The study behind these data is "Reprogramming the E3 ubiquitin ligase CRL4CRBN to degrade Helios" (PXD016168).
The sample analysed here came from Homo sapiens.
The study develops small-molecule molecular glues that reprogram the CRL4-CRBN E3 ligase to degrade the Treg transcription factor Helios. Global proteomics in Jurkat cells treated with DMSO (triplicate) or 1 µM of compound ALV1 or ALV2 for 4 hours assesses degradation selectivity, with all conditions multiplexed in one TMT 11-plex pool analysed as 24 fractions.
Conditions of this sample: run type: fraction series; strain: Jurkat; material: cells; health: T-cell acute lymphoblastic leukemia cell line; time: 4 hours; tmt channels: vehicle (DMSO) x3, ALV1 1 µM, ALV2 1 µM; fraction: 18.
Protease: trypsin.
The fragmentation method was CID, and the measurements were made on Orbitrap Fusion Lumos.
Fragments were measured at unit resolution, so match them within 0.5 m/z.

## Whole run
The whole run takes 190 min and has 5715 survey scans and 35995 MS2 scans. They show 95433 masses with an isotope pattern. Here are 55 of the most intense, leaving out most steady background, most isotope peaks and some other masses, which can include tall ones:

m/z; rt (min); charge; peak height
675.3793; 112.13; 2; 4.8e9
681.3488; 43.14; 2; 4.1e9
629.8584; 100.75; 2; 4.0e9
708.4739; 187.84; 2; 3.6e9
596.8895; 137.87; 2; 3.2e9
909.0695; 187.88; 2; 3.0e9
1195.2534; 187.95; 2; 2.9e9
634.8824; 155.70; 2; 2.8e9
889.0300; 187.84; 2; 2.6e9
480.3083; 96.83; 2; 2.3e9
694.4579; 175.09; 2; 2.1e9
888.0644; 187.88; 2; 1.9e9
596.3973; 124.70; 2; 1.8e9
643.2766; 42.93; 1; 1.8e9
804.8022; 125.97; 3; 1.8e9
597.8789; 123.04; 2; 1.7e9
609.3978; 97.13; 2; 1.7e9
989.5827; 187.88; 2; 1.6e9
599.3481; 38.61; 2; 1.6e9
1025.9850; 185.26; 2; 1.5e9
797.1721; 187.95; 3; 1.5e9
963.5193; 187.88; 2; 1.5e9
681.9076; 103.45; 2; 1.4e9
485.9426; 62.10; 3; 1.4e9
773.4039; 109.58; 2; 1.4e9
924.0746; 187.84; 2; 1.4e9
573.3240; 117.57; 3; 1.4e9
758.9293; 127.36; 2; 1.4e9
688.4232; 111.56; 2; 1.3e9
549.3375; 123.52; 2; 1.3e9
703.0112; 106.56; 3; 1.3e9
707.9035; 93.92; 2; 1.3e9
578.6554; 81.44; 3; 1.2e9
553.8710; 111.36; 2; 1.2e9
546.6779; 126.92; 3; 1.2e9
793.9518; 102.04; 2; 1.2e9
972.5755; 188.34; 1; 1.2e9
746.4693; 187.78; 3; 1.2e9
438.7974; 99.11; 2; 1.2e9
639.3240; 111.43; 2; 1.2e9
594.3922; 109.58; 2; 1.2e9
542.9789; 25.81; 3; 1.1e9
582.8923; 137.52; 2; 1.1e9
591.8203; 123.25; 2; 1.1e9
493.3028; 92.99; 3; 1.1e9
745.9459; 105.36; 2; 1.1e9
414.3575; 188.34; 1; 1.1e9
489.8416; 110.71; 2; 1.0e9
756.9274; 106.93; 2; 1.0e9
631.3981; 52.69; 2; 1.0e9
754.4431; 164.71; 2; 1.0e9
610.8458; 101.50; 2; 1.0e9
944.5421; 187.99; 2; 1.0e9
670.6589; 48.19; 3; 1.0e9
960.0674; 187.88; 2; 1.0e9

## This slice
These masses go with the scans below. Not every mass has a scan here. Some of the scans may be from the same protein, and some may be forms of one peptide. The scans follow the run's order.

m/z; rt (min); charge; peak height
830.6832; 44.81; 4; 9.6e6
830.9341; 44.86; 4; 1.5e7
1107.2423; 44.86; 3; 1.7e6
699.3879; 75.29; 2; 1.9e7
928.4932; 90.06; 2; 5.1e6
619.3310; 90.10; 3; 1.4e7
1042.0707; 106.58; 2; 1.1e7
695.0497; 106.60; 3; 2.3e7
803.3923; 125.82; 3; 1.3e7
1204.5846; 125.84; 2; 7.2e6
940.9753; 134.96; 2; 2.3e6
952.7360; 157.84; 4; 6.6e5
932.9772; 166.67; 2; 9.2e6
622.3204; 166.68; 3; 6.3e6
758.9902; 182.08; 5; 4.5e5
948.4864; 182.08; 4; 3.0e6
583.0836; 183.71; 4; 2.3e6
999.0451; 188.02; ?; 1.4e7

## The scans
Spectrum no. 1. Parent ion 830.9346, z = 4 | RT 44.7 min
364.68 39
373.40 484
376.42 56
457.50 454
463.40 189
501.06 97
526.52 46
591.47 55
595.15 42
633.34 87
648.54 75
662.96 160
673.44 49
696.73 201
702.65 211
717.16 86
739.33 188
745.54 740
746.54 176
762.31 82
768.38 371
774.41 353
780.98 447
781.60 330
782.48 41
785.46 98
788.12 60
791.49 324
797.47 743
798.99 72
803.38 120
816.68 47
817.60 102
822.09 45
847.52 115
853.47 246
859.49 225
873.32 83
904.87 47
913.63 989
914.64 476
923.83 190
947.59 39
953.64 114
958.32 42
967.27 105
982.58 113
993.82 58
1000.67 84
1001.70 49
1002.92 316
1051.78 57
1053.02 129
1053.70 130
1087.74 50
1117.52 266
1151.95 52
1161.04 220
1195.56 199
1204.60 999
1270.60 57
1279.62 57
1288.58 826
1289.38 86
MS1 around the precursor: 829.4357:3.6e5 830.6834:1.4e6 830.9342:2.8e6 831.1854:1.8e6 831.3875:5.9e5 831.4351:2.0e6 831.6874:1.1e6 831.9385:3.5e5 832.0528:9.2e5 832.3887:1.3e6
Assignments: 376.42 = y1, 463.40 = y2, 591.47 = y3, 648.54 = y4, 745.54 = y5, 373.40 = y5^2, 816.68 = y6, 913.63 = y7, 457.50 = y7^2, 1000.67 = y8, 501.06 = y8^2, 1087.74 = y9, 595.15 = b6^2, 717.16 = b8^2, 780.98 = b9^2, 873.32 = b11^2, 923.83 = b12^2, 967.27 = b13^2, 1002.92 = b14^2, 1053.02 = b15^2, 1117.52 = b16^2, 1161.04 = b17^2, 1204.60 = b18^2, 1288.58 = b20^2, 982.58 = y8-H2O, 746.54 = y5 isotope, 914.64 = y7 isotope, 1001.70 = y8 isotope
Proposed sequence: (tmt)-TEIK(tmt)EEEDQPSTSATQSSPAPGQSK(tmt) at M+1
Estimated confidence: 95%
Could also be: none close
Protein: Histone acetyltransferase p300 (EP300, Q09472)

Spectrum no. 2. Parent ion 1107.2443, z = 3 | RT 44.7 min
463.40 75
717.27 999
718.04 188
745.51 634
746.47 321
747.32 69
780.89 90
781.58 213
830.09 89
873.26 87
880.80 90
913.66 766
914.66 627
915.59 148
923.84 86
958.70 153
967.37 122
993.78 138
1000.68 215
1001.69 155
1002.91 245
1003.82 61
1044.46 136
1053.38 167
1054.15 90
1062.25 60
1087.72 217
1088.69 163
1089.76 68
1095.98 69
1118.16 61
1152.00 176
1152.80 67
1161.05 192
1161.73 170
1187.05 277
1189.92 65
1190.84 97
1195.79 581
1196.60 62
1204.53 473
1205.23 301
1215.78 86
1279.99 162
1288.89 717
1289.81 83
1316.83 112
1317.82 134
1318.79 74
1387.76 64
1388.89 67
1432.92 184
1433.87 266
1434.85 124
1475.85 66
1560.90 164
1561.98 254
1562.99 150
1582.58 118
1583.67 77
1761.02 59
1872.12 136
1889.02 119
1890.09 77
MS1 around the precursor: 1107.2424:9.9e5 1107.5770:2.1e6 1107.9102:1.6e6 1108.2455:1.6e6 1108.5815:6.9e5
Assignments: 463.40 = y2, 745.51 = y5, 913.66 = y7, 1000.68 = y8, 1087.72 = y9, 1215.78 = y10, 1316.83 = y11, 1387.76 = y12, 880.80 = y16^2, 1195.79 = y21^2, 1317.82 = b7, 1432.92 = b8, 717.27 = b8^2, 1560.90 = b9, 780.89 = b9^2, 873.26 = b11^2, 923.84 = b12^2, 967.37 = b13^2, 1002.91 = b14^2, 1053.38 = b15^2, 1161.05 = b17^2, 1204.53 = b18^2, 993.78 = b14-H2O^2 or y18-NH3^2, 746.47 = y5 isotope, 1001.69 = y8 isotope, 1088.69 = y9 isotope, 1318.79 = b7 isotope, 1388.89 = y12 isotope
Proposed sequence: (tmt)-TEIK(tmt)EEEDQPSTSATQSSPAPGQSK(tmt)
Estimated confidence: 99%
Could also be: none close
Protein: Histone acetyltransferase p300 (EP300, Q09472)

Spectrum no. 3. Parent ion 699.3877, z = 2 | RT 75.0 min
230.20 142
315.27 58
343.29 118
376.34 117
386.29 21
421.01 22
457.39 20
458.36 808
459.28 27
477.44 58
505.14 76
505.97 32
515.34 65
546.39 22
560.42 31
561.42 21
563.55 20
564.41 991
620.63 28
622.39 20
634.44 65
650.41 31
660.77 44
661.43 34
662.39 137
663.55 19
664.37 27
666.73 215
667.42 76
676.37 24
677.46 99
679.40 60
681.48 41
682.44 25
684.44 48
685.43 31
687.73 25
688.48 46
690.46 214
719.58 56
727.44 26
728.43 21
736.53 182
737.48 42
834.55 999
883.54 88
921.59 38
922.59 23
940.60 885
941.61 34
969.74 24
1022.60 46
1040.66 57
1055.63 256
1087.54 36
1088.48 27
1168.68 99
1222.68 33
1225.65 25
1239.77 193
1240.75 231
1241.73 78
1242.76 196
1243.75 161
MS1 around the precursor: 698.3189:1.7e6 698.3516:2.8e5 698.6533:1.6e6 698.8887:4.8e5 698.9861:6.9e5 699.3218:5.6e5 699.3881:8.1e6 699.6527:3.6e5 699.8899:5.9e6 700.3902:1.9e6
Assignments: 376.34 = y1, 477.44 = y2, 564.41 = y3, 679.40 = y4, 736.53 = y5, 883.54 = y6, 940.60 = y7, 1055.63 = y8, 343.29 = b1, 458.36 = b2, 515.34 = b3, 662.39 = b4, 834.55 = b6, 921.59 = b7, 1022.60 = b8, 546.39 = y3-H2O, 661.43 = y4-H2O, 315.27 = a1, 634.44 = a4, 690.46 = precursor-H2O^2, 663.55 = b4 isotope, 737.48 = y5 isotope, 941.61 = y7 isotope
Proposed sequence: (tmt)-LDGFGDSTK(tmt)
Estimated confidence: 99%
Could also be: none close
Protein: Protein zwilch homolog (ZWILCH, Q9H900)

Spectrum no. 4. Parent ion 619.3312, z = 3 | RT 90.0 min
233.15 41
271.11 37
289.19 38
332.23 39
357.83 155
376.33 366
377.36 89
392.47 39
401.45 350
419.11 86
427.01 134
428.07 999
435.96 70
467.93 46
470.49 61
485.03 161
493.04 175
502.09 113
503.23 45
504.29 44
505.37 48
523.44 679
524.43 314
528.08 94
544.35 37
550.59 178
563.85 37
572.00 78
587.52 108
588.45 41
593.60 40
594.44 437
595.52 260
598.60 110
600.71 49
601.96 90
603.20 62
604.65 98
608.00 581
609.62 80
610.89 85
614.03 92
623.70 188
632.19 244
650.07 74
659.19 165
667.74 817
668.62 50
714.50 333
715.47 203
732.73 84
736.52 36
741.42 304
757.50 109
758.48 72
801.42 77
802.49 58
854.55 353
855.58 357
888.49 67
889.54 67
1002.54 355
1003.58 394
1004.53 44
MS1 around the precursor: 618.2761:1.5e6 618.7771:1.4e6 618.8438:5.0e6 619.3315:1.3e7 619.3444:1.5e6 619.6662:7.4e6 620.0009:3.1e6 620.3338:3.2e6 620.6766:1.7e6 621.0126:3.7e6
Assignments: 376.33 = y1, 523.44 = y2, 594.44 = y3, 757.50 = y4, 854.55 = y5, 428.07 = y5^2, 485.03 = y6^2, 572.00 = y8^2, 544.35 = b3, 714.50 = b5, 357.83 = b5^2, 801.42 = b6, 401.45 = b6^2, 888.49 = b7, 1002.54 = b8, 502.09 = b8^2, 550.59 = b9^2, 632.19 = b10^2, 667.74 = b11^2, 505.37 = y2-H2O, 435.96 = b7-H2O^2, 493.04 = b8-H2O^2, 377.36 = y1 isotope, 524.43 = y2 isotope, 715.47 = b5 isotope
Proposed sequence: (tmt)-GPC(cam)AVSSNPYAFK(tmt)
Estimated confidence: 99%
Could also be: none close
Protein: Terminal uridylyltransferase 7 (TUT7, Q5VYS8)

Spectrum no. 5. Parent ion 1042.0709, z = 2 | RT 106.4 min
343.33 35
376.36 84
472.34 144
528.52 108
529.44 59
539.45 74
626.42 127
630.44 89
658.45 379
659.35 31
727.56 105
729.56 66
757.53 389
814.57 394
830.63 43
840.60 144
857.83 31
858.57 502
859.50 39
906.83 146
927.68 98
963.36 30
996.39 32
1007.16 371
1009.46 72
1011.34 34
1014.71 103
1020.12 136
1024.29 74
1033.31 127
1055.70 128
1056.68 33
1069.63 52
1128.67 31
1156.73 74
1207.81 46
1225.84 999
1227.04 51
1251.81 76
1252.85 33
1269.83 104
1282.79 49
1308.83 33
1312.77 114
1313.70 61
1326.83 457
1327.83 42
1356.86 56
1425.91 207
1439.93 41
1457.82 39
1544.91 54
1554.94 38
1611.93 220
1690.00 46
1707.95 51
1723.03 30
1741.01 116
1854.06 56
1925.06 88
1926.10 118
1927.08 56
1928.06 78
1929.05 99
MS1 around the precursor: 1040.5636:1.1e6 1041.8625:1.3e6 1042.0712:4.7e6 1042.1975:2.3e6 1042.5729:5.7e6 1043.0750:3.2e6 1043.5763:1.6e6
Assignments: 376.36 = y1, 539.45 = y2, 626.42 = y3, 727.56 = y4, 814.57 = y5, 927.68 = y6, 1014.71 = y7, 1225.84 = y9, 1326.83 = y10, 1425.91 = y11, 1554.94 = y12, 1611.93 = y13, 1741.01 = y14, 343.33 = b1, 472.34 = b2, 529.44 = b3, 658.45 = b4, 757.53 = b5, 858.57 = b6, 1069.63 = b8, 1156.73 = b9, 1269.83 = b10, 1356.86 = b11, 1457.82 = b12, 1544.91 = b13, 1707.95 = b14, 1207.81 = y9-H2O, 1308.83 = y10-H2O, 1723.03 = y14-H2O, 840.60 = b6-H2O, 1251.81 = b10-H2O, 1439.93 = b12-H2O, 1690.00 = b14-H2O, 630.44 = a4, 729.56 = a5, 830.63 = a6, 1033.31 = precursor-H2O^2, 659.35 = b4 isotope, 859.50 = b6 isotope, 1227.04 = y9 isotope, 1327.83 = y10 isotope
Proposed sequence: (tmt)-LEGEVTPNSLSTSYK(tmt)
Estimated confidence: 99%
Could also be: none close
Protein: Ankyrin repeat and KH domain-containing protein 1 (ANKHD1, Q8IWZ3)

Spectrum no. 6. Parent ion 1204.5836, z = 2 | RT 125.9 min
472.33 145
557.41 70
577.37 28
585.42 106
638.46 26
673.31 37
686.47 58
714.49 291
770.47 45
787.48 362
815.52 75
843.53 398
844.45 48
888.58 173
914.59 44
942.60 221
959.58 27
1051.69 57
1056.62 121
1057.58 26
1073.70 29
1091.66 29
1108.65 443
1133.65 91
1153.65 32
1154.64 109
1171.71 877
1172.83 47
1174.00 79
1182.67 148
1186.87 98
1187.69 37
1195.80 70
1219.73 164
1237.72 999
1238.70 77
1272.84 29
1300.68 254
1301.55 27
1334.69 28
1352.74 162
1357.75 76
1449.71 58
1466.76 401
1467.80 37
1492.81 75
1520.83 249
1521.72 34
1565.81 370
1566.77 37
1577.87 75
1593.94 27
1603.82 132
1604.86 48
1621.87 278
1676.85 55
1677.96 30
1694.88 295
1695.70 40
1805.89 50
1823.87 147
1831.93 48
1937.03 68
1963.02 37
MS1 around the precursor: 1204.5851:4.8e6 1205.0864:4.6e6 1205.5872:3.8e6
Assignments: 577.37 = y5, 787.48 = y7, 888.58 = y8, 1051.69 = y9, 1108.65 = y10, 1237.72 = y11, 1352.74 = y12, 1466.76 = y13, 1565.81 = y14, 1694.88 = y15, 1823.87 = y16, 1937.03 = y17, 472.33 = b3, 585.42 = b4, 714.49 = b5, 843.53 = b6, 942.60 = b7, 1056.62 = b8, 1171.71 = b9, 1300.68 = b10, 1357.75 = b11, 1520.83 = b12, 1621.87 = b13, 1831.93 = b15, 1963.02 = b16, 770.47 = y7-NH3, 1091.66 = y10-NH3, 1219.73 = y11-H2O, 1334.69 = y12-H2O, 1449.71 = y13-NH3, 1676.85 = y15-H2O, 1805.89 = y16-H2O, 1153.65 = b9-H2O, 1154.64 = b9-NH3, 1603.82 = b13-H2O, 557.41 = a4, 686.47 = a5, 815.52 = a6, 914.59 = a7, 1492.81 = a12, 1593.94 = a13, 1195.80 = precursor-H2O^2, 844.45 = b6 isotope, 1057.58 = b8 isotope, 1172.83 = b9 isotope, 1238.70 = y11 isotope, 1301.55 = b10 isotope, 1467.80 = y13 isotope, 1521.72 = b12 isotope, 1566.77 = y14 isotope, 1677.96 = y15-H2O isotope, 1695.70 = y15 isotope
Proposed sequence: (tmt)-GANLEEVNDEGYTPLMEAAR
Estimated confidence: 99%
Could also be: none close
Protein: Ankyrin repeat and KH domain-containing protein 1 (ANKHD1, Q8IWZ3)

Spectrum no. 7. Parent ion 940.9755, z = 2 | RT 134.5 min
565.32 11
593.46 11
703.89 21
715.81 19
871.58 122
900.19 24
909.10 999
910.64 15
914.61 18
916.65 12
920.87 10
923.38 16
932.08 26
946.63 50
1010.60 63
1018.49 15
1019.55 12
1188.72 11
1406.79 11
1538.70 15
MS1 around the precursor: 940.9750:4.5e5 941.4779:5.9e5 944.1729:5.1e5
Assignments: 1010.60 = y8, 593.46 = b3, 871.58 = b5, 1188.72 = b8, 932.08 = precursor-H2O^2
Proposed sequence: (tmt)-LSYYDGM(ox)IQLNYR
Estimated confidence: 90%
Could also be: none close
Protein: Cation-independent mannose-6-phosphate receptor (IGF2R, P11717)

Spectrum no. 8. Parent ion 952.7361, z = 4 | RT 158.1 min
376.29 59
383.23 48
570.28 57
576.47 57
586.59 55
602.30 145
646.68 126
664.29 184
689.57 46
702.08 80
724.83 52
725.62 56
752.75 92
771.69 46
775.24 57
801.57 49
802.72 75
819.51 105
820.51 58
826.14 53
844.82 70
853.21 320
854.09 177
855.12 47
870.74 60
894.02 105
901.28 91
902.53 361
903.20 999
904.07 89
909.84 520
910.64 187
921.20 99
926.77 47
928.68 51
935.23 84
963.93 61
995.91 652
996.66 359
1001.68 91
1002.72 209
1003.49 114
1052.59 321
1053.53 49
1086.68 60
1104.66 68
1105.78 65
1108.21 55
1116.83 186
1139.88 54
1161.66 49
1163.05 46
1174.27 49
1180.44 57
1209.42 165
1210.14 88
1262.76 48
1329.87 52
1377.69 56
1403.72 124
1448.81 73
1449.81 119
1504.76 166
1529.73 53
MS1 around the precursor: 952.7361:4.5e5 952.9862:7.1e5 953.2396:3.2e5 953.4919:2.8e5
Assignments: 376.29 = y1, 646.68 = y9^2, 902.53 = y14^2, 602.30 = y14^3, 995.91 = y15^2, 664.29 = y15^3, 702.08 = y16^3, 1180.44 = y18^2, 1403.72 = y22^2, 570.28 = b3, 1001.68 = b7, 1161.66 = b8, 1262.76 = b9, 1377.69 = b10, 1448.81 = b11, 909.84 = b14^2, 1002.72 = b15^2
Proposed sequence: (tmt)-VIQNSTEC(cam)TDAQQIWPGTWAPHIGNM(ox)HLK(tmt) at M+1
Estimated confidence: 90%
Could also be: (tmt)-VIQNSTEC(cam)TDAQQIWPGTWAPHIGN(deam)M(ox)HLK(tmt) - 5%
Protein: Ankyrin repeat and KH domain-containing protein 1 (ANKHD1, Q8IWZ3)

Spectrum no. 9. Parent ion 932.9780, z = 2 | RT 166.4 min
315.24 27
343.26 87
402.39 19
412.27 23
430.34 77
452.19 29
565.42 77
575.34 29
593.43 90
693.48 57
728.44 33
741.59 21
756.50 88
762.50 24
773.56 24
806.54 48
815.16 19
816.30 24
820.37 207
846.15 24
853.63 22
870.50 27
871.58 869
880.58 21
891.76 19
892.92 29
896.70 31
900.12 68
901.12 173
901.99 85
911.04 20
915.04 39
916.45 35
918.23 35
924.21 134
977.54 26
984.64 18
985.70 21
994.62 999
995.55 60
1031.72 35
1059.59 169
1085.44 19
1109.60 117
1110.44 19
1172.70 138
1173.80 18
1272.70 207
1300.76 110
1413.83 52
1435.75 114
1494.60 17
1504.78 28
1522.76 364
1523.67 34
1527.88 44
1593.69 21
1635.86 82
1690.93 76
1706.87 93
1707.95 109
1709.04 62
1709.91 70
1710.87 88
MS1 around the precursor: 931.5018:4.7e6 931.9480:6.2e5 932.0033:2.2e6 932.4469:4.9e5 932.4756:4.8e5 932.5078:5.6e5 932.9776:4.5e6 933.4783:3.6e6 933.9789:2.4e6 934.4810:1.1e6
Compared with scan 7, this peptide measures about 16.00 Da lighter. Shared peaks include that scan's b3 and b5. Shifted by that mass: scan 7's b8 to 1172.70, y8 to 994.62.
Assignments: 452.19 = y3, 693.48 = y5, 806.54 = y6, 994.62 = y8, 1109.60 = y9, 1272.70 = y10, 1435.75 = y11, 1522.76 = y12, 343.26 = b1, 430.34 = b2, 593.43 = b3, 756.50 = b4, 871.58 = b5, 1059.59 = b7, 1172.70 = b8, 1300.76 = b9, 1413.83 = b10, 1527.88 = b11, 1690.93 = b12, 977.54 = y8-NH3, 1504.78 = y12-H2O, 412.27 = b2-H2O, 575.34 = b3-H2O, 853.63 = b5-H2O, 315.24 = a1, 402.39 = a2, 728.44 = a4, 924.21 = precursor-H2O^2, 995.55 = y8 isotope, 1110.44 = y9 isotope, 1173.80 = b8 isotope, 1523.67 = y12 isotope
Proposed sequence: (tmt)-LSYYDGMIQLNYR
Estimated confidence: 99%
Could also be: none close
Protein: Cation-independent mannose-6-phosphate receptor (IGF2R, P11717)

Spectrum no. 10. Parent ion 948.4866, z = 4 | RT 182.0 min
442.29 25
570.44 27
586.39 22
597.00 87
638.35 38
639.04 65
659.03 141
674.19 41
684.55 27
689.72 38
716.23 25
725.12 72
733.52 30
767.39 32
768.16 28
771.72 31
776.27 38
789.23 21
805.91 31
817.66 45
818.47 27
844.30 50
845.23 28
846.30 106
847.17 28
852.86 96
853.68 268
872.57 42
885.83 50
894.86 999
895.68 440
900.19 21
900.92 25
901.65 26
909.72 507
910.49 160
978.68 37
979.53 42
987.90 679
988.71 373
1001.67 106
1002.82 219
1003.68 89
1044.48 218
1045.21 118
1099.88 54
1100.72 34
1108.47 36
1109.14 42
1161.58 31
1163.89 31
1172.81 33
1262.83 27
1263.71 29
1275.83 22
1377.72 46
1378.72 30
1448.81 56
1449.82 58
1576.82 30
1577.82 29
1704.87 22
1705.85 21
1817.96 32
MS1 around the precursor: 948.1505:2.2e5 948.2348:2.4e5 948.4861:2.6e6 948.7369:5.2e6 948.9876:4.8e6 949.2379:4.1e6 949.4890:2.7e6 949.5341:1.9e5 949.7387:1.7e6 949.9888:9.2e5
Assignments: 1275.83 = y9, 674.19 = y10^2, 817.66 = y12^2, 846.30 = y13^2, 894.86 = y14^2, 597.00 = y14^3, 987.90 = y15^2, 659.03 = y15^3, 1044.48 = y16^2, 1108.47 = y17^2, 442.29 = b2, 570.44 = b3, 684.55 = b4, 771.72 = b5, 872.57 = b6, 1001.67 = b7, 1161.58 = b8, 1262.83 = b9, 1377.72 = b10, 1448.81 = b11, 1576.82 = b12, 1704.87 = b13, 852.86 = b13^2, 1817.96 = b14, 909.72 = b14^2, 1002.82 = b15^2, 853.68 = y5-H2O, 1378.72 = b10 isotope, 1449.82 = b11 isotope, 1577.82 = b12 isotope, 1705.85 = b13 isotope
Proposed sequence: (tmt)-VIQNSTEC(cam)TDAQQIWPGTWAPHIGNMHLK(tmt)
Estimated confidence: 99%
Could also be: none close
Protein: Ankyrin repeat and KH domain-containing protein 1 (ANKHD1, Q8IWZ3)

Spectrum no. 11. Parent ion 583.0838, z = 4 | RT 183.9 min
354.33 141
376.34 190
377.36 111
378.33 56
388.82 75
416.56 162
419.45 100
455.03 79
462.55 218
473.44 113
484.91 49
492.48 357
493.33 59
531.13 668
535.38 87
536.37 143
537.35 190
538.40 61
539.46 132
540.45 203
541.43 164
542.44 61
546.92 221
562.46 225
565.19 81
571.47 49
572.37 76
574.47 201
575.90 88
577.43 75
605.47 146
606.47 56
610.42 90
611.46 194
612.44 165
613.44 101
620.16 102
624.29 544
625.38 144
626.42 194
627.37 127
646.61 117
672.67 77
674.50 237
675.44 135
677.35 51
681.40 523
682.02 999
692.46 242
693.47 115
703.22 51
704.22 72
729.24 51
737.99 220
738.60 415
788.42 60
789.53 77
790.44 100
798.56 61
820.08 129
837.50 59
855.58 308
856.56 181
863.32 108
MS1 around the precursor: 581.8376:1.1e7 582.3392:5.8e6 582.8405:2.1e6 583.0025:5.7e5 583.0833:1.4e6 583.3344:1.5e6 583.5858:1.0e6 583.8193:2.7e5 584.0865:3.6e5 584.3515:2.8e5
Assignments: 376.34 = y1, 473.44 = y2, 388.82 = y4^2, 462.55 = y5^2, 531.13 = y6^2, 624.29 = y8^2, 681.40 = y9^2, 737.99 = y10^2, 863.32 = y12^2, 605.47 = b3, 692.46 = b4, 855.58 = b5, 611.46 = y3-H2O, 674.50 = b4-H2O, 837.50 = b5-H2O, 492.48 = b2 or y10^3, 606.47 = b3 isotope, 675.44 = b4-H2O isotope, 693.47 = b4 isotope, 856.56 = b5 isotope
Proposed sequence: (tmt)-VYISYLDSVHFFRPK(tmt)
Estimated confidence: 99%
Could also be: none close
Protein: Histone acetyltransferase p300 (EP300, Q09472)

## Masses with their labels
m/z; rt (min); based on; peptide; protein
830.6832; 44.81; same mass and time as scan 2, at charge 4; (tmt)-TEIK(tmt)EEEDQPSTSATQSSPAPGQSK(tmt); EP300
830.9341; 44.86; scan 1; (tmt)-TEIK(tmt)EEEDQPSTSATQSSPAPGQSK(tmt) at M+1; EP300
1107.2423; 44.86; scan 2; (tmt)-TEIK(tmt)EEEDQPSTSATQSSPAPGQSK(tmt); EP300
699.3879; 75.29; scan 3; (tmt)-LDGFGDSTK(tmt); ZWILCH
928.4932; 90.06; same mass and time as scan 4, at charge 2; (tmt)-GPC(cam)AVSSNPYAFK(tmt); TUT7
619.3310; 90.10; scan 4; (tmt)-GPC(cam)AVSSNPYAFK(tmt); TUT7
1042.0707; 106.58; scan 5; (tmt)-LEGEVTPNSLSTSYK(tmt); ANKHD1
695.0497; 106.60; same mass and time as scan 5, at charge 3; (tmt)-LEGEVTPNSLSTSYK(tmt); ANKHD1
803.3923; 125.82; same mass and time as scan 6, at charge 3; (tmt)-GANLEEVNDEGYTPLMEAAR; ANKHD1
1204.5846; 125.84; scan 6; (tmt)-GANLEEVNDEGYTPLMEAAR; ANKHD1
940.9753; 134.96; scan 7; (tmt)-LSYYDGM(ox)IQLNYR; IGF2R
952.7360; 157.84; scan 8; (tmt)-VIQNSTEC(cam)TDAQQIWPGTWAPHIGNM(ox)HLK(tmt) at M+1; ANKHD1
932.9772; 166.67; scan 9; (tmt)-LSYYDGMIQLNYR; IGF2R
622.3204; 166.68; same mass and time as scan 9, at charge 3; (tmt)-LSYYDGMIQLNYR; IGF2R
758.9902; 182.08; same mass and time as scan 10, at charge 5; (tmt)-VIQNSTEC(cam)TDAQQIWPGTWAPHIGNMHLK(tmt); ANKHD1
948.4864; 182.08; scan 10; (tmt)-VIQNSTEC(cam)TDAQQIWPGTWAPHIGNMHLK(tmt); ANKHD1
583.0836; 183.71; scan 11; (tmt)-VYISYLDSVHFFRPK(tmt); EP300
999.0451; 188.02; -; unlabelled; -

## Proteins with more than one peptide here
- Scans 1, 2 and 11: 2 peptides of Histone acetyltransferase p300 (EP300, Q09472). These scans cover residues 1021-1045 and 1393-1407 of its 2414 residues.
- Scans 5, 6, 8 and 10: 3 peptides of Ankyrin repeat and KH domain-containing protein 1 (ANKHD1, Q8IWZ3). These scans cover residues 461-480, 1648-1662 and 2511-2539 of its 2542 residues.